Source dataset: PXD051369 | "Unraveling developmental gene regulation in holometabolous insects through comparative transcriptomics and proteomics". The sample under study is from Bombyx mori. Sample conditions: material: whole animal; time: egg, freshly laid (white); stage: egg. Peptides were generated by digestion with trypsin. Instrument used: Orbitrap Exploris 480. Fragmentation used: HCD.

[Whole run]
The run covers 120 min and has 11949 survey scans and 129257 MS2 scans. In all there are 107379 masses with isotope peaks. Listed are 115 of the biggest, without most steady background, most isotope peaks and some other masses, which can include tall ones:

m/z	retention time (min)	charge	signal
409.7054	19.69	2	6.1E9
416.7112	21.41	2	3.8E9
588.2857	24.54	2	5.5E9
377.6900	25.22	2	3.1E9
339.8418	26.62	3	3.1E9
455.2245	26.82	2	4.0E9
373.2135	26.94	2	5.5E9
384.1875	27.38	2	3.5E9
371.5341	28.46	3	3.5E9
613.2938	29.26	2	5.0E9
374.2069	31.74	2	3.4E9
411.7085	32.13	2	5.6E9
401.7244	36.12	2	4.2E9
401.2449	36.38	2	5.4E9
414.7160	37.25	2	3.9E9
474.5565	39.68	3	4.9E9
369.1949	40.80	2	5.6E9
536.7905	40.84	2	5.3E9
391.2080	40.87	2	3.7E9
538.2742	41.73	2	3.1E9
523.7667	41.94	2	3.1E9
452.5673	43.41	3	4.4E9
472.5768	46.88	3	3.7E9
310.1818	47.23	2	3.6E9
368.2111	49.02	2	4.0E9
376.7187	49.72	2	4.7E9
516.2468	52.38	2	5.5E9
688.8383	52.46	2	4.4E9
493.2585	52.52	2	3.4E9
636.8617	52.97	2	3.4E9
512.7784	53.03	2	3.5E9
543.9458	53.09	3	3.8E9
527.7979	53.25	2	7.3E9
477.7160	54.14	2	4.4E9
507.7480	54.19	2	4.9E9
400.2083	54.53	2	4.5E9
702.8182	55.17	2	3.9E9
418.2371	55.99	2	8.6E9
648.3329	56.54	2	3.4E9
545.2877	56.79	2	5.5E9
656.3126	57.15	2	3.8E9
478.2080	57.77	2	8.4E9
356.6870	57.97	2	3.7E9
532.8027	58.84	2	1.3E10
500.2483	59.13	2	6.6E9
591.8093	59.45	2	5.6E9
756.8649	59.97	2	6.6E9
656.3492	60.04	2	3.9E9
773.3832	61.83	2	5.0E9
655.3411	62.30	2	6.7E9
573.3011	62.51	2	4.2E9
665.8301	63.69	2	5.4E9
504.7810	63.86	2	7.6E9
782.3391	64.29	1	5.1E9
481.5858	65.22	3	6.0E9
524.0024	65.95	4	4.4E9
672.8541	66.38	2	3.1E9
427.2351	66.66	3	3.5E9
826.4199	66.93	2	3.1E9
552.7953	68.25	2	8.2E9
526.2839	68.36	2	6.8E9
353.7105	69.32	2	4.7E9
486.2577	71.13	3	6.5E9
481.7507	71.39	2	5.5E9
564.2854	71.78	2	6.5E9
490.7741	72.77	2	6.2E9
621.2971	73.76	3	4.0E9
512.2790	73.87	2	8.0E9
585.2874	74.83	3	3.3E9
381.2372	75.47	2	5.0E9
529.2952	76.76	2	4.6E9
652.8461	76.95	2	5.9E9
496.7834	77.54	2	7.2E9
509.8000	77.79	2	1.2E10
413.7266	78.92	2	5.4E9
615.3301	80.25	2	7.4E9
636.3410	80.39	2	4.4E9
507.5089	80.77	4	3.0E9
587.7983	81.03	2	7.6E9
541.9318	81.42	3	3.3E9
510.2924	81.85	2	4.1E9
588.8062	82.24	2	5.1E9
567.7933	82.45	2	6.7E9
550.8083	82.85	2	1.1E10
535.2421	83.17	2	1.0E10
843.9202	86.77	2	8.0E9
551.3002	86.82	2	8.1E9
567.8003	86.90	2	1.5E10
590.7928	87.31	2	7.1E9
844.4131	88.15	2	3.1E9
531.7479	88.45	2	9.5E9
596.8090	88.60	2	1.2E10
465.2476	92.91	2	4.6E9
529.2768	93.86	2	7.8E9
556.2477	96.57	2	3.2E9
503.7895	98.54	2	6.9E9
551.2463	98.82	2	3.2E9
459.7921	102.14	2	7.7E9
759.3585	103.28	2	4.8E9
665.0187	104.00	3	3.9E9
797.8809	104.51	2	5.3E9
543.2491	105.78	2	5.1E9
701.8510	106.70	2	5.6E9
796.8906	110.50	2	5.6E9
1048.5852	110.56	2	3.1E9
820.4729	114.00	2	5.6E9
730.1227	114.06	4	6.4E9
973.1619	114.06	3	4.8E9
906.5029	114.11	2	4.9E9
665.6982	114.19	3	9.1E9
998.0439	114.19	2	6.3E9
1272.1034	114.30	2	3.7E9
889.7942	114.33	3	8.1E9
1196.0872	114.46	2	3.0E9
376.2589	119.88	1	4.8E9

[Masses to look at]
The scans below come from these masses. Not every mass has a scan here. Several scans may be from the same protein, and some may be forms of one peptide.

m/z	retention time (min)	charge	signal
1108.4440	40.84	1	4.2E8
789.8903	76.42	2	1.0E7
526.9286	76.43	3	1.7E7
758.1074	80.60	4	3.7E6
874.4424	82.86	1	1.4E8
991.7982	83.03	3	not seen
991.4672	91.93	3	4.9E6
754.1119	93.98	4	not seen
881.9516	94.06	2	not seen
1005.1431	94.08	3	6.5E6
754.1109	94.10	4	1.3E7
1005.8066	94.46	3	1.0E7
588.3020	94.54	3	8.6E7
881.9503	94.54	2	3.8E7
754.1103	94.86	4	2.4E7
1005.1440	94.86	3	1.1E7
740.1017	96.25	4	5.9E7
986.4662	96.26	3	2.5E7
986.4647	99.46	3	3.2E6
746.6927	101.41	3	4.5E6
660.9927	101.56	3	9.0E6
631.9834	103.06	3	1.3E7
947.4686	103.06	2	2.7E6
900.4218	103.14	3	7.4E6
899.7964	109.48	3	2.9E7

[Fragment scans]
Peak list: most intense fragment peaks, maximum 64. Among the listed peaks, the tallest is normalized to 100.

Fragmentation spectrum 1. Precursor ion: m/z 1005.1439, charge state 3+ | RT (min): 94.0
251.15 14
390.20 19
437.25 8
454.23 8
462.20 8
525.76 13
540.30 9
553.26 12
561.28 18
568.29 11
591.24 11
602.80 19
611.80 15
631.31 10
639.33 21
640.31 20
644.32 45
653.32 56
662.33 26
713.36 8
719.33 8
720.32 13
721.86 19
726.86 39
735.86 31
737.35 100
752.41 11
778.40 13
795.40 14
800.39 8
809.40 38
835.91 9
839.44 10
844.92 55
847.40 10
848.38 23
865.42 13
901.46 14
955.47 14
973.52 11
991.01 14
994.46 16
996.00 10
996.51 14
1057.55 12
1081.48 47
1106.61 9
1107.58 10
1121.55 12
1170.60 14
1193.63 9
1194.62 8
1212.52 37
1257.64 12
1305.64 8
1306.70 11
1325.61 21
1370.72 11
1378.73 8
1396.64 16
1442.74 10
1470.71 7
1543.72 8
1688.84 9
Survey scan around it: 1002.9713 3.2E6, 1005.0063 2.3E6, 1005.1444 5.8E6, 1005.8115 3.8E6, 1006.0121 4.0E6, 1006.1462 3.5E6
Rank 1: LHYIGH[+57.0215]SQGATTFFALMSEQPSYNEK
Posterior probability: 70%
Labelled peaks: 251.15 b2, 390.20 y3, 462.20 internal PSYN, 525.76 b9^2+, 553.26 y4, 561.28 b10^2+, 591.24 internal PSYNE, 602.80 b11-H2O^2+, 611.80 b11^2+, 653.32 b12-H2O^2+, 662.33 b12^2+, 719.33 y6-H2O, 720.32 y6-NH3, 726.86 b13-H2O^2+, 735.86 b13^2+, 737.35 y6, 778.40 b6, 800.39 b14-H2O^2+, 809.40 b14^2+, 835.91 b15-H2O^2+, 844.92 b15^2+, 848.38 y7-NH3, 901.46 b16^2+, 994.46 y8, 1081.48 y9, 1121.55 b10, 1212.52 y10, 1305.64 b12-H2O, 1325.61 y11, 1396.64 y12, 1470.71 b13, 1543.72 y13

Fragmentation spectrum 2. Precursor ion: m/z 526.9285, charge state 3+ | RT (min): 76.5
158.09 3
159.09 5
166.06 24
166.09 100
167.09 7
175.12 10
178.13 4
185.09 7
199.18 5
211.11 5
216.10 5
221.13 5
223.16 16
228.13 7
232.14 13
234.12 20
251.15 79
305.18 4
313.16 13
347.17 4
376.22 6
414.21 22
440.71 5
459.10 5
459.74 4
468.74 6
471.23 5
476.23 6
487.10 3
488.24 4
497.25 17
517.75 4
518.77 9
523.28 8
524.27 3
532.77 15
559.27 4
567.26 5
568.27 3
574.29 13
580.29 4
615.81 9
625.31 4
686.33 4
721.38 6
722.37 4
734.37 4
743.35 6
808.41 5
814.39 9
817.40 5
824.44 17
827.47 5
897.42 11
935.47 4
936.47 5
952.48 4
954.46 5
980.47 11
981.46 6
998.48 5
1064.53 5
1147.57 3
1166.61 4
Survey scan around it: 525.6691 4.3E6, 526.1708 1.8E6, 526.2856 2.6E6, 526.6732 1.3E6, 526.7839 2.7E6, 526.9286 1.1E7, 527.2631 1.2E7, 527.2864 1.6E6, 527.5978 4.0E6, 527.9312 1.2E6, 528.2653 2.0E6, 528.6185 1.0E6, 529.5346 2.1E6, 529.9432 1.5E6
Rank 1: LHYIGHSQGATTFF
Posterior probability: 99%
Labelled peaks: 166.09 y1, 216.10 internal SQ, 223.16 a2, 251.15 b2, 313.16 y2, 414.21 b3, 459.74 b8-H2O^2+, 468.74 b8^2+, 471.23 internal HYIG, 488.24 b9-H2O^2+, 497.25 b9^2+, 532.77 b10^2+, 568.27 y5-H2O, 574.29 b11-H2O^2+, 721.38 b6, 808.41 b7, 936.47 b8, 1064.53 b10, 1147.57 b11-H2O

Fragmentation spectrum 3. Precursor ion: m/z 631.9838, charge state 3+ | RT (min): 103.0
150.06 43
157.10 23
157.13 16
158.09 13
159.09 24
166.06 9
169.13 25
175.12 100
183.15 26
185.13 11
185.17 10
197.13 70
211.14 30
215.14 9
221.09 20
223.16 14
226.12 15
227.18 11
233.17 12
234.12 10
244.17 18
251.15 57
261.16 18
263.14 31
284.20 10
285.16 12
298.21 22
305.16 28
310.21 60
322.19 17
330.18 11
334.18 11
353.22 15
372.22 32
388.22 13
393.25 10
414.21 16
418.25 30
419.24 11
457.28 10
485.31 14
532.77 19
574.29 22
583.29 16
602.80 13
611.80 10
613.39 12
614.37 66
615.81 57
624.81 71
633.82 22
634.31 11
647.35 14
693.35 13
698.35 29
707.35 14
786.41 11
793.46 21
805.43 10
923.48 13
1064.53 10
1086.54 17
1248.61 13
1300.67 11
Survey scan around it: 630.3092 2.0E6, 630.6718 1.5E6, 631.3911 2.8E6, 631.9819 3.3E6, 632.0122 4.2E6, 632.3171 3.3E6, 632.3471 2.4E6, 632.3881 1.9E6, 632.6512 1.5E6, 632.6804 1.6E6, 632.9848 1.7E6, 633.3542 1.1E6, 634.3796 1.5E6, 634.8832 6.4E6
Relative to scan 2, the neutral mass is about 315.17 Da heavier. The peaks in common include scan 2's b2, b3, b10 and b10^2+.
Rank 1: LHYIGHSQGATTFFALM
Posterior probability: 99%
Labelled peaks: 150.06 y1, 223.16 a2, 251.15 b2, 263.14 y2, 334.18 y3, 414.21 b3, 532.77 b10^2+, 574.29 b11-H2O^2+, 583.29 b11^2+, 624.81 b12-H2O^2+, 633.82 b12^2+, 698.35 b13-H2O^2+, 707.35 b13^2+, 1064.53 b10, 1086.54 y10, 1248.61 b12-H2O

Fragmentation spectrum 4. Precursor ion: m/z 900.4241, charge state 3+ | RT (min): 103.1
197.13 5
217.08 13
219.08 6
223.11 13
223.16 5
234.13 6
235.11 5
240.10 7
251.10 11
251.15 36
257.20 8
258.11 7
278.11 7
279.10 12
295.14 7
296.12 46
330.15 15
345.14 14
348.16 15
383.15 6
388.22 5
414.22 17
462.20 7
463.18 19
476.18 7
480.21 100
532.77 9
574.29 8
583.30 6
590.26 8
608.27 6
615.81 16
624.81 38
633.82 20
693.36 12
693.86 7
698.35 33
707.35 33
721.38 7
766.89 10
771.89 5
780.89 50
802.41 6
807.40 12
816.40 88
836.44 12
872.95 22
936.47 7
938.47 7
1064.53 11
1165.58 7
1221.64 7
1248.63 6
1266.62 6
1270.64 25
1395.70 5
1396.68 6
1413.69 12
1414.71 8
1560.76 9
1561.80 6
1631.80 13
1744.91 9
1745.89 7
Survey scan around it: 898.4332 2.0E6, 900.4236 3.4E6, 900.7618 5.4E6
Relative to scan 3, this peptide measures about 805.32 Da heavier. Recurring here: scan 3's b2, b3, b10, b10^2+, b11^2+, b12^2+ and b13^2+.
Rank 1: LHYIGHSQGATTFFALMSEQPSYN
Posterior probability: 99%
Labelled peaks: 217.08 internal SE, 219.08 internal MS, 223.11 internal SY-CO, 223.16 a2, 240.10 internal EQ-H2O, 251.10 internal SY, 251.15 b2, 258.11 internal EQ, 278.11 y2-H2O, 279.10 y2-NH3, 295.14 internal FF, 296.12 y2, 345.14 internal SEQ, 348.16 internal PSY, 383.15 y3, 414.22 b3, 462.20 y4-H2O, 463.18 y4-NH3, 480.21 y4, 532.77 b10^2+, 574.29 b11-H2O^2+, 583.30 b11^2+, 590.26 y5-H2O, 608.27 y5, 624.81 b12-H2O^2+, 633.82 b12^2+, 698.35 b13-H2O^2+, 707.35 b13^2+, 721.38 b6, 780.89 b14^2+, 807.40 b15-H2O^2+, 816.40 b15^2+, 872.95 b16^2+, 936.47 b8, 938.47 b17^2+, 1064.53 b10, 1165.58 b11, 1266.62 b12, 1395.70 b13-H2O, 1396.68 b13-NH3, 1413.69 b13, 1560.76 b14, 1631.80 b15

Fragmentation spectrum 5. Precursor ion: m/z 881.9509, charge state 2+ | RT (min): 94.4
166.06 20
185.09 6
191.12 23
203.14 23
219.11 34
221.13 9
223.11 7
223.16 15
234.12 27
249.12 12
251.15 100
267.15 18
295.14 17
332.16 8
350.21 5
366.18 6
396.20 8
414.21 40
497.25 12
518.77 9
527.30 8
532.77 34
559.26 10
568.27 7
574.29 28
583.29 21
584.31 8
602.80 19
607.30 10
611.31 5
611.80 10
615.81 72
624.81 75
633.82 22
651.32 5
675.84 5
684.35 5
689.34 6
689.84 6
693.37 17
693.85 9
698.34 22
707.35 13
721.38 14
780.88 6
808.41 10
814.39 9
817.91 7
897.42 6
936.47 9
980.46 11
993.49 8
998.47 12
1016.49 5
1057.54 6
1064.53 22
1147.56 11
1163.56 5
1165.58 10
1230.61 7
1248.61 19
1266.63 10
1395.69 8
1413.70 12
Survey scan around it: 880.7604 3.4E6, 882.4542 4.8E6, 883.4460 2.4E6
Relative to scan 3, this peptide measures about 131.04 Da lighter. Recurring here: scan 3's b2, b3, b10, b10^2+, b11^2+, b12^2+ and b13^2+. Shifted by that mass: scan 3's y3 to 203.14 (y2 here).
Rank 1: LHYIGHSQGATTFFAL
Posterior probability: 99%
Labelled peaks: 191.12 internal FA-CO, 203.14 y2, 219.11 internal FA, 221.13 internal TF-CO, 223.16 a2, 249.12 internal TF, 251.15 b2, 267.15 internal FF-CO, 295.14 internal FF, 366.18 internal FFA, 414.21 b3, 497.25 b9^2+, 527.30 b4, 532.77 b10^2+, 574.29 b11-H2O^2+, 583.29 b11^2+, 624.81 b12-H2O^2+, 633.82 b12^2+, 698.34 b13-H2O^2+, 707.35 b13^2+, 721.38 b6, 780.88 b14^2+, 808.41 b7, 936.47 b8, 993.49 b9, 1064.53 b10, 1147.56 b11-H2O, 1165.58 b11, 1248.61 b12-H2O, 1266.63 b12, 1395.69 b13-H2O, 1413.70 b13

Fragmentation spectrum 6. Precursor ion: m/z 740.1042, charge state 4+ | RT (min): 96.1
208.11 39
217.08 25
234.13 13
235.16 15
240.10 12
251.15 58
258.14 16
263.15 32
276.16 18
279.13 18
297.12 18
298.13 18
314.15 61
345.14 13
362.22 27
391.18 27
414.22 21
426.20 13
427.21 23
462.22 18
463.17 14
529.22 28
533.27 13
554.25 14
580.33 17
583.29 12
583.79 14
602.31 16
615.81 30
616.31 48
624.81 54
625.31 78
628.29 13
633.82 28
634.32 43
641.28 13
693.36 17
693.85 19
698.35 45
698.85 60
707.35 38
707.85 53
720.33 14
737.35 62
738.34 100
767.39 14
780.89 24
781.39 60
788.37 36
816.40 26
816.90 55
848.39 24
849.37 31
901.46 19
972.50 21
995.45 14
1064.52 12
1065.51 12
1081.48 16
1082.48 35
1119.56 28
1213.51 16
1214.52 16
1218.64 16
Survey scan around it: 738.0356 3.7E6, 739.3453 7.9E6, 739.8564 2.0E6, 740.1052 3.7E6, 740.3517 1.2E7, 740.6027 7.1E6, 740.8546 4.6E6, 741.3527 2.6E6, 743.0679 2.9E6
Against scan 4, this peptide measures about 258.14 Da heavier. The peaks in common include scan 4's b2, b3, b10, b11^2+, b12^2+, b13^2+, b14^2+ and b15^2+. Shifted by that mass: scan 4's y2 to 554.25 (y4 here), y3 to 641.28 (y5 here), y4 to 738.34 (y6 here).
Rank 1: LHYIGHSQGATTFFALMSEQPSYN[+0.9840]EK
Posterior probability: 98%
Labelled peaks: 217.08 internal SE, 251.15 b2, 258.14 y2-H2O, 276.16 y2, 345.14 internal SEQ, 391.18 y3, 414.22 b3, 554.25 y4, 583.29 b11^2+, 583.79 b11^2+ isotope, 624.81 b12-H2O^2+, 625.31 b12-NH3^2+, 633.82 b12^2+, 634.32 b12^2+ isotope, 641.28 y5, 698.35 b13-H2O^2+, 698.85 b13-NH3^2+, 707.35 b13^2+, 707.85 b13^2+ isotope, 720.33 y6-H2O, 738.34 y6, 780.89 b14^2+, 816.40 b15^2+, 848.39 y7-H2O, 849.37 y7-NH3, 995.45 y8, 1064.52 b10, 1065.51 b10 isotope, 1082.48 y9, 1213.51 y10, 1214.52 y10 isotope

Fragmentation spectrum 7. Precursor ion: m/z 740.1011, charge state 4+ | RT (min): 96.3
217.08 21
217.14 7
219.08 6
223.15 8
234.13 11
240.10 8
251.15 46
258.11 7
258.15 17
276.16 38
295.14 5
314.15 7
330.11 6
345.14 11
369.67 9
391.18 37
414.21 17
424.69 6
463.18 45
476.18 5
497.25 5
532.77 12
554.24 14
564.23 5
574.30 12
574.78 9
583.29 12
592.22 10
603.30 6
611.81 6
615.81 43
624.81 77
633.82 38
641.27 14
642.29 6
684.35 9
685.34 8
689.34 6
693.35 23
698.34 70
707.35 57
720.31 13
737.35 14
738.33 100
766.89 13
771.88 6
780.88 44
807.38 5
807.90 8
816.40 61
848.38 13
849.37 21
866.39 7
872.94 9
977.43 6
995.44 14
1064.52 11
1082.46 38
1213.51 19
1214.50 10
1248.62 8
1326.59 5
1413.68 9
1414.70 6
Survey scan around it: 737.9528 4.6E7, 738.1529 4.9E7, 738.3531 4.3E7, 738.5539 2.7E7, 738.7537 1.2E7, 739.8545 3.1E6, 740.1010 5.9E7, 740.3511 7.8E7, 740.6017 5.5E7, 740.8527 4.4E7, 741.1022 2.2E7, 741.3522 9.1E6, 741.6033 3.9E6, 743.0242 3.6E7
Same precursor as scan 6 and at about the same time. Recurring here: scan 6's y2, y3, y4, y5, y6, y8, y9 and y10.
Rank 1: LHYIGHSQGATTFFALMSEQPSYN[+0.9840]EK
Posterior probability: 99%
Labelled peaks: 217.08 internal SE, 219.08 internal MS, 223.15 a2, 240.10 internal EQ-H2O, 251.15 b2, 258.11 internal EQ, 258.15 y2-H2O, 276.16 y2, 295.14 internal FF, 369.67 y6^2+, 391.18 y3, 414.21 b3, 424.69 y7-H2O^2+, 463.18 internal PSYN[+0.9840], 476.18 internal MSEQ, 497.25 b9^2+, 532.77 b10^2+, 554.24 y4, 574.78 b11-NH3^2+, 583.29 b11^2+, 592.22 internal PSYN[+0.9840]E, 624.81 b12-H2O^2+, 633.82 b12^2+, 641.27 y5, 698.34 b13-H2O^2+, 707.35 b13^2+, 720.31 y6-H2O, 738.33 y6, 771.88 b14-H2O^2+, 780.88 b14^2+, 807.90 b15-NH3^2+, 816.40 b15^2+, 848.38 y7-H2O, 849.37 y7-NH3, 866.39 y7, 872.94 b16^2+, 977.43 y8-H2O, 995.44 y8, 1064.52 b10, 1082.46 y9, 1213.51 y10, 1248.62 b12-H2O, 1326.59 y11, 1413.68 b13

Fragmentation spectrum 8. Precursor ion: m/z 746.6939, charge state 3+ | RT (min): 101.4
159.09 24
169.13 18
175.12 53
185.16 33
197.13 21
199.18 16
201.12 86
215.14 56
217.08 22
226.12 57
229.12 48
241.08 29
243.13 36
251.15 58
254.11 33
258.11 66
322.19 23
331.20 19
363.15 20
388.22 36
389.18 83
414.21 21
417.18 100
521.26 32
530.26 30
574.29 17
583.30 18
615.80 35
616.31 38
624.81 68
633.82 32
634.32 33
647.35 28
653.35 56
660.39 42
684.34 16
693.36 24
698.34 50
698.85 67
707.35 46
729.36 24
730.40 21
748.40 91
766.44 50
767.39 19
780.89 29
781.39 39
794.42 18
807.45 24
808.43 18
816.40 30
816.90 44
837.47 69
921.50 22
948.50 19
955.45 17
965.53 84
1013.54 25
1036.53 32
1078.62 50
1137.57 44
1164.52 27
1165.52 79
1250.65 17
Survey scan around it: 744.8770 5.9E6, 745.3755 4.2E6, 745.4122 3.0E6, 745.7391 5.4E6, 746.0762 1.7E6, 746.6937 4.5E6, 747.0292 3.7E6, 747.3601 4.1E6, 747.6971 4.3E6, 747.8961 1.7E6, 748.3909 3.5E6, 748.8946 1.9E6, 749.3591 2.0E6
Against scan 3, this peptide measures about 344.13 Da heavier. Shared peaks include that scan's b2, b3, b11^2+, b12^2+ and b13^2+.
Rank 1: LHYIGHSQGATTFFALMSEQ
Posterior probability: 90%
Labelled peaks: 251.15 b2, 258.11 y2-H2O, 363.15 y3, 414.21 b3, 574.29 b11-H2O^2+, 583.30 b11^2+, 624.81 b12-H2O^2+, 633.82 b12^2+, 634.32 b12^2+ isotope, 698.34 b13-H2O^2+, 698.85 b13-H2O^2+ isotope, 707.35 b13^2+, 780.89 b14^2+, 781.39 b14^2+ isotope, 816.40 b15^2+, 816.90 b15^2+ isotope

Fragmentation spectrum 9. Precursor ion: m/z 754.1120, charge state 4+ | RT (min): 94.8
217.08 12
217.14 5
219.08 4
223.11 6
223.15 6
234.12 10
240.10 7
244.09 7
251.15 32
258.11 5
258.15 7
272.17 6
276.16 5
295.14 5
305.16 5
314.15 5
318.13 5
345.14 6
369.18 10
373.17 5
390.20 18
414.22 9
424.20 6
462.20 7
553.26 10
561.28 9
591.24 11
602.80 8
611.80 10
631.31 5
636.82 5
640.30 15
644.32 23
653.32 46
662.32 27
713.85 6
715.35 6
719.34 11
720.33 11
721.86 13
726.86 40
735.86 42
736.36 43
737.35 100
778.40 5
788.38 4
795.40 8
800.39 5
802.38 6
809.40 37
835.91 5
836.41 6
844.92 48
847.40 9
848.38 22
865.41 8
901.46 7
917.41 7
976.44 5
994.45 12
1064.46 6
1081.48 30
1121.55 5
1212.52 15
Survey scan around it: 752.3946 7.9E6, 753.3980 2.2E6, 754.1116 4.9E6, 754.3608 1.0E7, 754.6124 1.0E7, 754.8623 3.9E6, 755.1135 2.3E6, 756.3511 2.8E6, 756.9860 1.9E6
Relative to scan 6, this peptide measures about 56.03 Da heavier. The peaks in common include scan 6's b2, b3 and y2.
Rank 1: LHYIGH[+57.0215]SQGATTFFALMSEQPSYNEK
Posterior probability: 70%
Labelled peaks: 217.08 internal SE, 219.08 internal MS, 223.15 a2, 240.10 internal EQ-H2O, 244.09 internal NE, 251.15 b2, 258.11 internal EQ, 258.15 y2-H2O, 276.16 y2, 295.14 internal FF, 345.14 internal SEQ, 369.18 y6^2+, 373.17 y3-NH3, 390.20 y3, 414.22 b3, 424.20 y7-H2O^2+, 462.20 internal PSYN, 553.26 y4, 561.28 b10^2+, 591.24 internal PSYNE, 602.80 b11-H2O^2+, 611.80 b11^2+, 640.30 y5, 653.32 b12-H2O^2+, 662.32 b12^2+, 719.34 y6-H2O, 726.86 b13-H2O^2+, 735.86 b13^2+, 736.36 b13^2+ isotope, 737.35 y6, 778.40 b6, 800.39 b14-H2O^2+, 809.40 b14^2+, 835.91 b15-H2O^2+, 836.41 b15-H2O^2+ isotope, 844.92 b15^2+, 847.40 y7-H2O, 848.38 y7-NH3, 865.41 y7, 901.46 b16^2+, 976.44 y8-H2O, 994.45 y8, 1064.46 y9-NH3, 1081.48 y9, 1121.55 b10, 1212.52 y10

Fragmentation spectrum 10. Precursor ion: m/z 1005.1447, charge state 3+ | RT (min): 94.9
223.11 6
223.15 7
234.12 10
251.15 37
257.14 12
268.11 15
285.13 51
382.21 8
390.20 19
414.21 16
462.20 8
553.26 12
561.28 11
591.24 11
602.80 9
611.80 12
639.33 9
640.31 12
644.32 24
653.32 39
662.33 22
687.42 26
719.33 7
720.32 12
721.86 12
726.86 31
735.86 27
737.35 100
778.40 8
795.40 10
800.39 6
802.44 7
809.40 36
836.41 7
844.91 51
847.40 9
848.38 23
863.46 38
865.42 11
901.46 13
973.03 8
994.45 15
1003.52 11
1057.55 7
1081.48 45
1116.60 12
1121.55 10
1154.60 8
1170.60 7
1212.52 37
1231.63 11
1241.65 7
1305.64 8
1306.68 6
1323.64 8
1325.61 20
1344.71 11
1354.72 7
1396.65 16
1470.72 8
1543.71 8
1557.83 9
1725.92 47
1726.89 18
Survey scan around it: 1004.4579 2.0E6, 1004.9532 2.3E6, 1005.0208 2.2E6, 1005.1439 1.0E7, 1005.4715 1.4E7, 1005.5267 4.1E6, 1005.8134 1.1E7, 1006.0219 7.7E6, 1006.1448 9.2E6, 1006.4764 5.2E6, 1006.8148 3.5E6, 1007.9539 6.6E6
Rank 1: LHYIGH[+57.0215]SQGATTFFALMSEQPSYNEK
Posterior probability: 70%
Labelled peaks: 223.15 a2, 251.15 b2, 390.20 y3, 414.21 b3, 462.20 internal PSYN, 553.26 y4, 561.28 b10^2+, 602.80 b11-H2O^2+, 611.80 b11^2+, 653.32 b12-H2O^2+, 662.33 b12^2+, 719.33 y6-H2O, 720.32 y6-NH3, 726.86 b13-H2O^2+, 735.86 b13^2+, 737.35 y6, 778.40 b6, 800.39 b14-H2O^2+, 809.40 b14^2+, 836.41 b15-NH3^2+, 844.91 b15^2+, 847.40 y7-H2O, 848.38 y7-NH3, 901.46 b16^2+, 994.45 y8, 1081.48 y9, 1121.55 b10, 1212.52 y10, 1305.64 b12-H2O, 1323.64 b12, 1325.61 y11, 1396.65 y12, 1470.72 b13, 1543.71 y13

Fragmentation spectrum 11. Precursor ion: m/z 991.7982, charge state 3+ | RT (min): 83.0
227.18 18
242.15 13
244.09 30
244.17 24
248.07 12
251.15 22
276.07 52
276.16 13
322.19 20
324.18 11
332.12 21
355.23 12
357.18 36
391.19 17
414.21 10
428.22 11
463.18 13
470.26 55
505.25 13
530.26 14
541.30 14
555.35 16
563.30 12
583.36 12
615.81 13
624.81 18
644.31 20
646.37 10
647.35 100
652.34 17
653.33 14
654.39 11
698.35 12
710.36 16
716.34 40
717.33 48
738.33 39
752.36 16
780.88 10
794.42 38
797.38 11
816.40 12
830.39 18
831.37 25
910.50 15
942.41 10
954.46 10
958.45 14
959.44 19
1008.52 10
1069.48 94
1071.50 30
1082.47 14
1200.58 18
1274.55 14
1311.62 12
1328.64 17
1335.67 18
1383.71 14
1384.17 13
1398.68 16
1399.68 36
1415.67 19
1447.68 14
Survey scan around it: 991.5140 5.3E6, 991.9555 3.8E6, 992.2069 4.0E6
Against scan 6, this peptide measures about 15.99 Da heavier. Recurring here: that scan's b2, b3, b14^2+, b15^2+, y2, y6 and y9.
Rank 1: LHYIGHSQGATTFFALM[+15.9949]SEQPSYN[+0.9840]EK
Posterior probability: 75%
Labelled peaks: 251.15 b2, 276.16 y2, 414.21 b3, 624.81 b12-H2O^2+, 698.35 b13-H2O^2+, 738.33 y6, 780.88 b14^2+, 816.40 b15^2+, 1082.47 y9

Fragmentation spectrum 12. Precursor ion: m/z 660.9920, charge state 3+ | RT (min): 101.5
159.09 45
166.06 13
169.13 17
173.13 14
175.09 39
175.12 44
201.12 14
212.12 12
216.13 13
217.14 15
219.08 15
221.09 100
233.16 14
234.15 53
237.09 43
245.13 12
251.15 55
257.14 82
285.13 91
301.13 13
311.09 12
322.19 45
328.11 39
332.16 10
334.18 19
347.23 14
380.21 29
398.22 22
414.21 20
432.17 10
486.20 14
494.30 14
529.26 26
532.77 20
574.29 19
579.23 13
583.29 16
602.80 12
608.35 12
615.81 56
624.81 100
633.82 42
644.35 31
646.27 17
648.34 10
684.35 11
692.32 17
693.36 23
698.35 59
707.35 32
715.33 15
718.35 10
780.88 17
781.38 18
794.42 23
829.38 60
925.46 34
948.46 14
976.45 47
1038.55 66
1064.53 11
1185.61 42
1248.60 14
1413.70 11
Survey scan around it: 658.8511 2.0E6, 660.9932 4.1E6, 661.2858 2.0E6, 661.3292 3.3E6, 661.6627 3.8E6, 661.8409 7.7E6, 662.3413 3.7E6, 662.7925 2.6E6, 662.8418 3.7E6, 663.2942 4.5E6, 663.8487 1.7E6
Against scan 3, this peptide measures about 87.02 Da heavier. Recurring here: that scan's b2, b3, b10, b10^2+, b11^2+, b12^2+ and b13^2+. Moved by the same mass: that scan's y1 to 237.09 (y2 here).
Rank 1: LHYIGHSQGATTFFALMS
Posterior probability: 90%
Labelled peaks: 219.08 y2-H2O, 237.09 y2, 251.15 b2, 332.16 y3-H2O, 334.18 internal YIG, 414.21 b3, 532.77 b10^2+, 574.29 b11-H2O^2+, 583.29 b11^2+, 624.81 b12-H2O^2+, 633.82 b12^2+, 698.35 b13-H2O^2+, 707.35 b13^2+, 780.88 b14^2+, 781.38 b14^2+ isotope, 1064.53 b10, 1413.70 b13

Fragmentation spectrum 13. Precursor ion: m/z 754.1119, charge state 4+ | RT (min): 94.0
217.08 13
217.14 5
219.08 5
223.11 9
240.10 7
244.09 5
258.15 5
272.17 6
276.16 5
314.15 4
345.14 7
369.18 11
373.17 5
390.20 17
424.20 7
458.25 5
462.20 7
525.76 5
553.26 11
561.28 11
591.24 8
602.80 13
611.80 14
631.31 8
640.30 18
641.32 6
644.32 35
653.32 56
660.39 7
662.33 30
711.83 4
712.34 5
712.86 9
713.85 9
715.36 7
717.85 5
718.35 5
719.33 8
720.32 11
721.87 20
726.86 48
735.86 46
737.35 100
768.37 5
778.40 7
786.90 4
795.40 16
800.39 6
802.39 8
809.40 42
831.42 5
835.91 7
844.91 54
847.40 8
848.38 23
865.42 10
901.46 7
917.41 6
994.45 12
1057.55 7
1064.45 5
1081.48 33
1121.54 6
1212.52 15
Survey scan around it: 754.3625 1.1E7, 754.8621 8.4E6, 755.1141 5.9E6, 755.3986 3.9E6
Rank 1: LH[+57.0215]YIGHSQGATTFFALMSEQPSYNEK
Posterior probability: 35%
Lower-ranked matches: LHYIGH[+57.0215]SQGATTFFALMSEQPSYNEK (25%); [+57.0215]-LHYIGHSQGATTFFALMSEQPSYNEK (10%)
Same sequence; the site is what is uncertain.
Labelled peaks for the first candidate: 217.08 internal SE, 219.08 internal MS, 244.09 internal NE, 258.15 y2-H2O, 276.16 y2, 345.14 internal SEQ, 369.18 y6^2+, 373.17 y3-NH3, 390.20 y3, 424.20 y7-H2O^2+, 462.20 internal PSYN, 525.76 b9^2+, 553.26 y4, 561.28 b10^2+, 591.24 internal PSYNE, 602.80 b11-H2O^2+, 611.80 b11^2+, 640.30 y5, 653.32 b12-H2O^2+, 662.33 b12^2+, 719.33 y6-H2O, 720.32 y6-NH3, 726.86 b13-H2O^2+, 735.86 b13^2+, 737.35 y6, 778.40 b6, 800.39 b14-H2O^2+, 809.40 b14^2+, 835.91 b15-H2O^2+, 844.91 b15^2+, 847.40 y7-H2O, 848.38 y7-NH3, 901.46 b16^2+, 994.45 y8, 1064.45 y9-NH3, 1081.48 y9, 1121.54 b10, 1212.52 y10

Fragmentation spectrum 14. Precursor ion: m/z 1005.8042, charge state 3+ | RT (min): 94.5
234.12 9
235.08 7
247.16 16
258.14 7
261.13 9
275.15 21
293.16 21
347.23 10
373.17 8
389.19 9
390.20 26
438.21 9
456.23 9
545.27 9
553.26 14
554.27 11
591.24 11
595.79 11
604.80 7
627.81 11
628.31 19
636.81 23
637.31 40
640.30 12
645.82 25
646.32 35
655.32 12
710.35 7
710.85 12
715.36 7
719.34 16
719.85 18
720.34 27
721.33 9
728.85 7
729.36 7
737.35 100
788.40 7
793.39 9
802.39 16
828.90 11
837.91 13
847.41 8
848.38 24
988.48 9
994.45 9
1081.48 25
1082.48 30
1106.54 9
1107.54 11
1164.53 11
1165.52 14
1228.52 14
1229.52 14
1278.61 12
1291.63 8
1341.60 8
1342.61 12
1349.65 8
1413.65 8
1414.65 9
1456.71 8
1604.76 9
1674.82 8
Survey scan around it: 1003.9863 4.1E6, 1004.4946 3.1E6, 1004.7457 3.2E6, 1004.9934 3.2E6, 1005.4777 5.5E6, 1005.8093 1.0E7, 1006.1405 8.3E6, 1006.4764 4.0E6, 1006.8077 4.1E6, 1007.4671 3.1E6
Rank 1: [+43.0058]-LHYIGHSQGATTFFALM[+15.9949]SEQPSYNEK
Posterior probability: 50%
Labelled peaks: 235.08 internal M[+15.9949]S, 258.14 y2-H2O, 373.17 y3-NH3, 390.20 y3, 545.27 b10-H2O^2+, 553.26 y4, 554.27 b10^2+, 595.79 b11-H2O^2+, 604.80 b11^2+, 640.30 y5, 646.32 b12-H2O^2+, 655.32 b12^2+, 719.34 y6-H2O, 719.85 b13-H2O^2+, 720.34 b13-NH3^2+, 728.85 b13^2+, 737.35 y6, 793.39 b14-H2O^2+, 802.39 b14^2+, 828.90 b15-H2O^2+, 837.91 b15^2+, 847.41 y7-H2O, 848.38 y7-NH3, 994.45 y8, 1081.48 y9, 1082.48 y9 isotope, 1107.54 b10, 1164.53 y10-CH4SO, 1165.52 y10-CH4SO isotope, 1228.52 y10, 1229.52 y10 isotope, 1291.63 b12-H2O, 1341.60 y11, 1342.61 y11 isotope, 1456.71 b13, 1674.82 b15

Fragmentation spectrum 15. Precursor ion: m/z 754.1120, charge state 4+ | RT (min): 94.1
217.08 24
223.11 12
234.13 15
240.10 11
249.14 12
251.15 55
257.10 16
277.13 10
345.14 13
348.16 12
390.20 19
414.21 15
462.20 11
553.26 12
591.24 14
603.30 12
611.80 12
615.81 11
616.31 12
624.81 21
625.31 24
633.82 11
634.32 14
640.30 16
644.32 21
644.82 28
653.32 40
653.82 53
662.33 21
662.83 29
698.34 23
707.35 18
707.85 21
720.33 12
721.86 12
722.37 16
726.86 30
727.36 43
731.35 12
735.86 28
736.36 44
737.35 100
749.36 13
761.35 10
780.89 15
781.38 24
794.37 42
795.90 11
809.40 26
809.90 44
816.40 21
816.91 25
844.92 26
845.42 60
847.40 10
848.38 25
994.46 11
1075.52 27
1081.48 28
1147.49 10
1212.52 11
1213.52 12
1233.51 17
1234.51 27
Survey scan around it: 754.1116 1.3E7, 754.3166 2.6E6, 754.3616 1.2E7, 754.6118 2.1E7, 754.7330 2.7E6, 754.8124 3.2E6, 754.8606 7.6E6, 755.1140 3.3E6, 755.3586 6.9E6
Rank 1: LHYIGH[+57.0215]SQGATTFFALMSEQPSYNEK
Posterior probability: 65%
Labelled peaks: 217.08 internal SE, 251.15 b2, 345.14 internal SEQ, 390.20 y3, 414.21 b3, 462.20 internal PSYN, 553.26 y4, 591.24 internal PSYNE, 611.80 b11^2+, 640.30 y5, 653.32 b12-H2O^2+, 653.82 b12-H2O^2+ isotope, 662.33 b12^2+, 662.83 b12^2+ isotope, 720.33 y6-NH3, 726.86 b13-H2O^2+, 727.36 b13-H2O^2+ isotope, 735.86 b13^2+, 736.36 b13^2+ isotope, 737.35 y6, 809.40 b14^2+, 809.90 b14^2+ isotope, 844.92 b15^2+, 847.40 y7-H2O, 848.38 y7-NH3, 1081.48 y9, 1212.52 y10, 1213.52 y10 isotope

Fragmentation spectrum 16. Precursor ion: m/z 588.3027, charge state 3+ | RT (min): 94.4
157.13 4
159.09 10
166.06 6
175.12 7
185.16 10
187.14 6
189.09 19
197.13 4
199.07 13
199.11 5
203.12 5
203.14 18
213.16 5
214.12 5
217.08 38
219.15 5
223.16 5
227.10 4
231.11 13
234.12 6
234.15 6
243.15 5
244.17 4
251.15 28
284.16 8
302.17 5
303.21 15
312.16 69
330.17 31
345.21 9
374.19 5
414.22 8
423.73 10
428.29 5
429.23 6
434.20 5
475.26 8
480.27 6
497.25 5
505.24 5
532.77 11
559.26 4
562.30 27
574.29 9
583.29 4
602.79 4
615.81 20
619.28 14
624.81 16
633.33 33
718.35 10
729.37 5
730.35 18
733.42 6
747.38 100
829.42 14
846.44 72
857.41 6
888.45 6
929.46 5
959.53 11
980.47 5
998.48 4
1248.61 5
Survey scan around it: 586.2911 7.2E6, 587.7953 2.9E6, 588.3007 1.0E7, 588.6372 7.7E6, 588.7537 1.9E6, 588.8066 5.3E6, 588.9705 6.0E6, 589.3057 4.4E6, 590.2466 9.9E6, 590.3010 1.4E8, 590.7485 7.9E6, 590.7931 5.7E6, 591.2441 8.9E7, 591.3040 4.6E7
The same neutral mass as scan 5, in a different charge state and at about the same time. The peaks in common include that scan's b2, b3, b9^2+, b10^2+, b11^2+ and y2.
Rank 1: LHYIGHSQGATTFFAL
Posterior probability: 90%
Labelled peaks: 203.14 y2, 223.16 a2, 251.15 b2, 414.22 b3, 497.25 b9^2+, 532.77 b10^2+, 574.29 b11-H2O^2+, 583.29 b11^2+, 624.81 b12-H2O^2+, 1248.61 b12-H2O

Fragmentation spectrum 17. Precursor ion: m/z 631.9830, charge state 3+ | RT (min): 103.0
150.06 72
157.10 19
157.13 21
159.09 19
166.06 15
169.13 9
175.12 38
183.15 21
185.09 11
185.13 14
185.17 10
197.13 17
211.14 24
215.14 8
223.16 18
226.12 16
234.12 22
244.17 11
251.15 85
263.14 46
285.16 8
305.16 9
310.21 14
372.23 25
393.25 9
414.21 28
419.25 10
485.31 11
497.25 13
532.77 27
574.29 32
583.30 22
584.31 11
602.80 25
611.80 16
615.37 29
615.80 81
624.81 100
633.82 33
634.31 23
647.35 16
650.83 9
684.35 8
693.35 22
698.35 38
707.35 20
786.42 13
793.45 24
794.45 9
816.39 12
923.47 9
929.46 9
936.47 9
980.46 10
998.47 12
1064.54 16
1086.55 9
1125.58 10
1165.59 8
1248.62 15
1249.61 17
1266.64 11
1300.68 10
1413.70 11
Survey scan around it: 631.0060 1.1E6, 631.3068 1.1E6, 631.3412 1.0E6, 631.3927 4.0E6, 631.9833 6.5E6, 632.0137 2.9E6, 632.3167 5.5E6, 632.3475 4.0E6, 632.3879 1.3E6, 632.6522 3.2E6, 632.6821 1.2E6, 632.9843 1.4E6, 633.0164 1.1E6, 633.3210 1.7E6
Same precursor as scan 3 and at about the same time. Shared peaks include scan 3's b10, b10^2+, b11^2+, b12^2+, b13^2+, y1, y2 and y10.
Rank 1: LHYIGHSQGATTFFALM
Posterior probability: 99%
Labelled peaks: 150.06 y1, 157.13 internal AL-CO, 185.13 internal AL, 223.16 a2, 251.15 b2, 263.14 y2, 414.21 b3, 497.25 b9^2+, 532.77 b10^2+, 574.29 b11-H2O^2+, 583.30 b11^2+, 624.81 b12-H2O^2+, 633.82 b12^2+, 698.35 b13-H2O^2+, 707.35 b13^2+, 816.39 b15^2+, 936.47 b8, 1064.54 b10, 1086.55 y10, 1165.59 b11, 1248.62 b12-H2O, 1249.61 b12-NH3, 1266.64 b12, 1413.70 b13

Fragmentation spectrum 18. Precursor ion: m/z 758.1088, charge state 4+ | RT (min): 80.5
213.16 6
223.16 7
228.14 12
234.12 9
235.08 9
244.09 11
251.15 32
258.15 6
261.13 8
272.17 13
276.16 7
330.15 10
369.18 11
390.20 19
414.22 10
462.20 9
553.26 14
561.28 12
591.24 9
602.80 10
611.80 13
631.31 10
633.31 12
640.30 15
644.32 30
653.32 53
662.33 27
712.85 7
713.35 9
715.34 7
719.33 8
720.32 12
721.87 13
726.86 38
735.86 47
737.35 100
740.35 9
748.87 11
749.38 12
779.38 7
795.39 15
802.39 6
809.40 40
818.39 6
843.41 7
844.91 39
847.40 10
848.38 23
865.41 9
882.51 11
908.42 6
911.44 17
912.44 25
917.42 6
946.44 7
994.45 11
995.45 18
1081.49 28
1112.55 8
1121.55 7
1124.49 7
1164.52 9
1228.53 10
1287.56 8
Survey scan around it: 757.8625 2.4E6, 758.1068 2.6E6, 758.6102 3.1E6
Relative to scan 6, the neutral mass is about 72.02 Da heavier. Shared peaks include that scan's b2, b3 and y2.
Rank 1: LHYIGH[+57.0215]SQGATTFFALM[+15.9949]SEQPSYNEK
Posterior probability: 65%
Labelled peaks: 223.16 a2, 235.08 internal M[+15.9949]S, 244.09 internal NE, 251.15 b2, 258.15 y2-H2O, 261.13 internal LM[+15.9949], 276.16 y2, 369.18 y6^2+, 390.20 y3, 414.22 b3, 462.20 internal PSYN, 553.26 y4, 561.28 b10^2+, 591.24 internal PSYNE, 602.80 b11-H2O^2+, 611.80 b11^2+, 640.30 y5, 653.32 b12-H2O^2+, 662.33 b12^2+, 719.33 y6-H2O, 720.32 y6-NH3, 726.86 b13-H2O^2+, 735.86 b13^2+, 737.35 y6, 809.40 b14^2+, 844.91 b15^2+, 847.40 y7-H2O, 848.38 y7-NH3, 865.41 y7, 994.45 y8, 1081.49 y9, 1121.55 b10, 1164.52 y10-CH4SO, 1228.53 y10

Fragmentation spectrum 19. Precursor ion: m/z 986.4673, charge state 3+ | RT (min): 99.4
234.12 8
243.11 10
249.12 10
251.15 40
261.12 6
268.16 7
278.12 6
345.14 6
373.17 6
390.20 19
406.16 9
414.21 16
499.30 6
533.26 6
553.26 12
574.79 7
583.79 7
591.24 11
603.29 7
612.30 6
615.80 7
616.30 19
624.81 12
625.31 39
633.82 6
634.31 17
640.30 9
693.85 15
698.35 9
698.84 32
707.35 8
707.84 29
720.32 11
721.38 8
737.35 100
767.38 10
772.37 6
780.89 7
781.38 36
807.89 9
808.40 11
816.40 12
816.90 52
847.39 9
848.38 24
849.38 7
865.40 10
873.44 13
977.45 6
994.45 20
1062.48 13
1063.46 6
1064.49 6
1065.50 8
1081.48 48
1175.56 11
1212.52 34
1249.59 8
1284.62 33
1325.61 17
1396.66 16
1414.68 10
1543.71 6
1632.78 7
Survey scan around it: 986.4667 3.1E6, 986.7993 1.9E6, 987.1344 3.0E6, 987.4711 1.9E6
Compared with scan 4, the neutral mass is about 258.13 Da heavier. Recurring here: that scan's b2, b3 and b6.
Rank 1: LHYIGHSQ[+0.9840]GATTFFALMSEQPSYNEK
Posterior probability: 90%
Labelled peaks: 249.12 internal TF, 251.15 b2, 278.12 internal YN, 345.14 internal SEQ, 373.17 y3-NH3, 390.20 y3, 414.21 b3, 533.26 b10^2+, 553.26 y4, 574.79 b11-H2O^2+, 583.79 b11^2+, 591.24 internal PSYNE, 625.31 b12-H2O^2+, 634.31 b12^2+, 640.30 y5, 698.84 b13-H2O^2+, 707.84 b13^2+, 720.32 y6-NH3, 721.38 b6, 737.35 y6, 772.37 b14-H2O^2+, 781.38 b14^2+, 807.89 b15-H2O^2+, 808.40 b7, 816.90 b15^2+, 847.39 y7-H2O, 848.38 y7-NH3, 865.40 y7, 873.44 b16^2+, 977.45 b9-NH3, 994.45 y8, 1063.46 y9-H2O, 1065.50 b10, 1081.48 y9, 1212.52 y10, 1249.59 b12-H2O, 1284.62 b23^2+, 1325.61 y11, 1396.66 y12, 1414.68 b13, 1543.71 y13, 1632.78 b15

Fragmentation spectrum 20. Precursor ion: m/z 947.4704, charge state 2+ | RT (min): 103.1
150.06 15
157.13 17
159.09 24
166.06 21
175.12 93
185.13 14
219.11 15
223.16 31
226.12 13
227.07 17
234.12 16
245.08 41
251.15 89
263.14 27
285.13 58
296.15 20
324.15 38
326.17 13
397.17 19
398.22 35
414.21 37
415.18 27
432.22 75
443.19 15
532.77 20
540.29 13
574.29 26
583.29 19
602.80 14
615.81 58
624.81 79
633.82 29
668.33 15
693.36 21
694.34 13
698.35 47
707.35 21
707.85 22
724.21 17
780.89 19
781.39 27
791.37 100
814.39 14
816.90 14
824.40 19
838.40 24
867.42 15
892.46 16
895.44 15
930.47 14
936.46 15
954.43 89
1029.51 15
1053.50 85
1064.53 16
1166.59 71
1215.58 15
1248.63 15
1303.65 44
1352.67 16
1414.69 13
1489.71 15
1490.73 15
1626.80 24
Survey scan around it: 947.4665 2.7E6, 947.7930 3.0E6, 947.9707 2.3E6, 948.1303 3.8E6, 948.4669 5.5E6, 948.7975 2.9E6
Same neutral mass as scan 17, in a different charge state and at about the same time. Shared peaks include that scan's b8, b10, b10^2+, b11^2+, b12^2+, b13^2+, y1 and y2.
Rank 1: LHYIGHSQGATTFFALM
Posterior probability: 99%
Labelled peaks: 150.06 y1, 223.16 a2, 251.15 b2, 263.14 y2, 414.21 b3, 532.77 b10^2+, 574.29 b11-H2O^2+, 583.29 b11^2+, 624.81 b12-H2O^2+, 633.82 b12^2+, 698.35 b13-H2O^2+, 707.35 b13^2+, 707.85 b13^2+ isotope, 780.89 b14^2+, 781.39 b14^2+ isotope, 936.46 b8, 1064.53 b10, 1248.63 b12-H2O

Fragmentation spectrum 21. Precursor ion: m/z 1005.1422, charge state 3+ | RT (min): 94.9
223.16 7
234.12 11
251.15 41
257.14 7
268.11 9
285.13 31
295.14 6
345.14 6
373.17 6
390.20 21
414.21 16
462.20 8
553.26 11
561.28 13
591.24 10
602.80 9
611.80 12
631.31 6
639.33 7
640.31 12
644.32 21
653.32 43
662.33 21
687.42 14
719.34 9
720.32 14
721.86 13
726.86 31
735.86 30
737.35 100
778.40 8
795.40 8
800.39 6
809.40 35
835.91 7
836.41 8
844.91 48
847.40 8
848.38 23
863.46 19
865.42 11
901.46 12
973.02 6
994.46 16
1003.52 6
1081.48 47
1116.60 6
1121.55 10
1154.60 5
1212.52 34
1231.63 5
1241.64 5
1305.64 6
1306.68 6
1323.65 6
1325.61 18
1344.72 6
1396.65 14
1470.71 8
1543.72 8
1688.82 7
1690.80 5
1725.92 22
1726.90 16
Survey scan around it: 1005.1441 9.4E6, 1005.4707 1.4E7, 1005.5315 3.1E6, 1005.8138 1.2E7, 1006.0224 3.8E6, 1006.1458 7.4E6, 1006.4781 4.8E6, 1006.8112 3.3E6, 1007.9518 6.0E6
Relative to scan 19, the neutral mass is about 56.02 Da heavier. The peaks in common include that scan's y4, y6, y8, y9, y10, y11, y12 and y13. Shifted by that mass, divided by the ion's charge: scan 19's b10 to 1121.55, b10^2+ to 561.28, b11^2+ to 611.80, b12^2+ to 662.33, b13 to 1470.71.
Rank 1: LHYIGH[+57.0215]SQGATTFFALMSEQPSYNEK
Posterior probability: 70%
Labelled peaks: 223.16 a2, 251.15 b2, 295.14 internal FF, 345.14 internal SEQ, 373.17 y3-NH3, 390.20 y3, 414.21 b3, 462.20 internal PSYN, 553.26 y4, 561.28 b10^2+, 602.80 b11-H2O^2+, 611.80 b11^2+, 653.32 b12-H2O^2+, 662.33 b12^2+, 719.34 y6-H2O, 720.32 y6-NH3, 726.86 b13-H2O^2+, 735.86 b13^2+, 737.35 y6, 778.40 b6, 800.39 b14-H2O^2+, 809.40 b14^2+, 835.91 b15-H2O^2+, 836.41 b15-H2O^2+ isotope, 844.91 b15^2+, 847.40 y7-H2O, 848.38 y7-NH3, 901.46 b16^2+, 994.46 y8, 1081.48 y9, 1121.55 b10, 1212.52 y10, 1305.64 b12-H2O, 1323.65 b12, 1325.61 y11, 1396.65 y12, 1470.71 b13, 1543.72 y13, 1688.82 b15

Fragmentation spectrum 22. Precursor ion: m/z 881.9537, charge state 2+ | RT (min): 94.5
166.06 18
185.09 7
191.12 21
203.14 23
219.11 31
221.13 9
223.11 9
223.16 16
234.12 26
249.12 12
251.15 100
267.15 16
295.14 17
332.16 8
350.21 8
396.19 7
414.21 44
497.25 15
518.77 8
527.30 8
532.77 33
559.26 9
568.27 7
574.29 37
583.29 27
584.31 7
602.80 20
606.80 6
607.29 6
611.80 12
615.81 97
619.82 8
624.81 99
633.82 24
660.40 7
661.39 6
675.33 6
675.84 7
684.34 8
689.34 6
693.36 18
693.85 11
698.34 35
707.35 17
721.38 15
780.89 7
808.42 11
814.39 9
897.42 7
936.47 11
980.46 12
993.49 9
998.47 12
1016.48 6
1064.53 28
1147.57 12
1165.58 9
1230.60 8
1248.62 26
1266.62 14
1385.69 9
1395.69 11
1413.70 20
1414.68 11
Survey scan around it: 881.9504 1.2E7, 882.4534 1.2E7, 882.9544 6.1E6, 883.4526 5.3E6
Same precursor as scan 5 and at about the same time. Shared peaks include that scan's b11, b11^2+, b12, b12^2+, b13, b13^2+, b14^2+ and y2.
Rank 1: LHYIGHSQGATTFFAL
Posterior probability: 99%
Labelled peaks: 191.12 internal FA-CO, 203.14 y2, 219.11 internal FA, 221.13 internal TF-CO, 223.16 a2, 249.12 internal TF, 251.15 b2, 267.15 internal FF-CO, 295.14 internal FF, 350.21 y3, 396.19 internal TFF, 414.21 b3, 497.25 b9^2+, 527.30 b4, 532.77 b10^2+, 574.29 b11-H2O^2+, 583.29 b11^2+, 584.31 b5, 624.81 b12-H2O^2+, 633.82 b12^2+, 698.34 b13-H2O^2+, 707.35 b13^2+, 721.38 b6, 780.89 b14^2+, 808.42 b7, 936.47 b8, 993.49 b9, 1064.53 b10, 1147.57 b11-H2O, 1165.58 b11, 1248.62 b12-H2O, 1266.62 b12, 1395.69 b13-H2O, 1413.70 b13

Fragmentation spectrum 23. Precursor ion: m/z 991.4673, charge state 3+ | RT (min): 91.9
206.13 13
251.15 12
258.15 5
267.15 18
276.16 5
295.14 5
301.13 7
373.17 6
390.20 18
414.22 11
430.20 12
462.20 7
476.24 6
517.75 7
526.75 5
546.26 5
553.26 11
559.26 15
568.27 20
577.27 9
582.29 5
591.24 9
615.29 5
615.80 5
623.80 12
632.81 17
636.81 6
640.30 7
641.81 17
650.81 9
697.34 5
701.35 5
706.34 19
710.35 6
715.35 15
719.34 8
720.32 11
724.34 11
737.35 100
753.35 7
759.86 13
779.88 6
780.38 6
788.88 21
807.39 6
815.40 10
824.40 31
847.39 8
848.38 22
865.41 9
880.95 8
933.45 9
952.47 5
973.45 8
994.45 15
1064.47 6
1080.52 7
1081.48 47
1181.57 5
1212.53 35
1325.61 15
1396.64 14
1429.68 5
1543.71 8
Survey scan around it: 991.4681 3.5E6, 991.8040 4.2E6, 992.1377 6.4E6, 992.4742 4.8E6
Rank 1: LHYIGH[+15.9949]SQGATTFFALMSEQPSYNEK
Posterior probability: 45%
Lower-ranked matches: LH[+15.9949]YIGHSQGATTFFALMSEQPSYNEK (15%)
Same sequence; the site is what is uncertain.
Labelled peaks for the first candidate: 251.15 b2, 258.15 y2-H2O, 276.16 y2, 295.14 internal FF, 301.13 internal HY, 373.17 y3-NH3, 390.20 y3, 414.22 b3, 462.20 internal PSYN, 553.26 y4, 582.29 b11-H2O^2+, 591.24 internal PSYNE, 632.81 b12-H2O^2+, 640.30 y5, 641.81 b12^2+, 706.34 b13-H2O^2+, 715.35 b13^2+, 719.34 y6-H2O, 720.32 y6-NH3, 737.35 y6, 779.88 b14-H2O^2+, 780.38 b14-H2O^2+ isotope, 788.88 b14^2+, 815.40 b15-H2O^2+, 824.40 b7, 847.39 y7-H2O, 848.38 y7-NH3, 865.41 y7, 880.95 b16^2+, 952.47 b8, 973.45 y17-H2O^2+, 994.45 y8, 1080.52 b10, 1081.48 y9, 1181.57 b11, 1212.53 y10, 1325.61 y11, 1396.64 y12, 1429.68 b13, 1543.71 y13

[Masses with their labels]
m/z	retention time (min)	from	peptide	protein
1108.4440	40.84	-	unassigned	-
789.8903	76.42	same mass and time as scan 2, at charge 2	LHYIGHSQGATTFF	Egg-specific protein (Q17219)
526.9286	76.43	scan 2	LHYIGHSQGATTFF	Egg-specific protein (Q17219)
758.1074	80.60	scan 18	LHYIGH[+57.0215]SQGATTFFALM[+15.9949]SEQPSYNEK (uncertain)	Egg-specific protein (Q17219), if the peptide is right
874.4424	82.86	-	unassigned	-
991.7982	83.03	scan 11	LHYIGHSQGATTFFALM[+15.9949]SEQPSYN[+0.9840]EK (uncertain)	Egg-specific protein (Q17219), if the peptide is right
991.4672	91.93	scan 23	LHYIGH[+15.9949]SQGATTFFALMSEQPSYNEK (only a guess)	Egg-specific protein (Q17219), if the peptide is right
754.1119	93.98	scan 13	LH[+57.0215]YIGHSQGATTFFALMSEQPSYNEK (only a guess)	Egg-specific protein (Q17219), if the peptide is right
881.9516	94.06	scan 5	LHYIGHSQGATTFFAL	Egg-specific protein (Q17219)
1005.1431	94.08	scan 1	LHYIGH[+57.0215]SQGATTFFALMSEQPSYNEK (uncertain)	Egg-specific protein (Q17219), if the peptide is right
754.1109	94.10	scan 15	LHYIGH[+57.0215]SQGATTFFALMSEQPSYNEK (uncertain)	Egg-specific protein (Q17219), if the peptide is right
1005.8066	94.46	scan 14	[+43.0058]-LHYIGHSQGATTFFALM[+15.9949]SEQPSYNEK (uncertain)	Egg-specific protein (Q17219), if the peptide is right
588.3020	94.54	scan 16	LHYIGHSQGATTFFAL	Egg-specific protein (Q17219)
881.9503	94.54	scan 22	LHYIGHSQGATTFFAL	Egg-specific protein (Q17219)
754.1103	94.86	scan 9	LHYIGH[+57.0215]SQGATTFFALMSEQPSYNEK (uncertain)	Egg-specific protein (Q17219), if the peptide is right
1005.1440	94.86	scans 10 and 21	LHYIGH[+57.0215]SQGATTFFALMSEQPSYNEK (uncertain)	Egg-specific protein (Q17219), if the peptide is right
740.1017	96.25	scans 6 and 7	LHYIGHSQGATTFFALMSEQPSYN[+0.9840]EK	Egg-specific protein (Q17219)
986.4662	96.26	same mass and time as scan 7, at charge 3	LHYIGHSQGATTFFALMSEQPSYN[+0.9840]EK	Egg-specific protein (Q17219)
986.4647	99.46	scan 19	LHYIGHSQ[+0.9840]GATTFFALMSEQPSYNEK	Egg-specific protein (Q17219)
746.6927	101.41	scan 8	LHYIGHSQGATTFFALMSEQ	Egg-specific protein (Q17219)
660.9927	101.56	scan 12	LHYIGHSQGATTFFALMS	Egg-specific protein (Q17219)
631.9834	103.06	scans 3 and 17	LHYIGHSQGATTFFALM	Egg-specific protein (Q17219)
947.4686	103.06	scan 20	LHYIGHSQGATTFFALM	Egg-specific protein (Q17219)
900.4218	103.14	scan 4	LHYIGHSQGATTFFALMSEQPSYN	Egg-specific protein (Q17219)
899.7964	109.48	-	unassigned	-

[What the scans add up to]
- Scans 2, 3, 4, 5, 6, 7, 8, 12, 16, 17, 19, 20 and 22: 7 peptides of Egg-specific protein (693022, Q17219). These scans cover residues 322-347 of its 559 residues. Scans 1, 9, 10, 11, 13, 14, 15, 18, 21 and 23 may belong here too.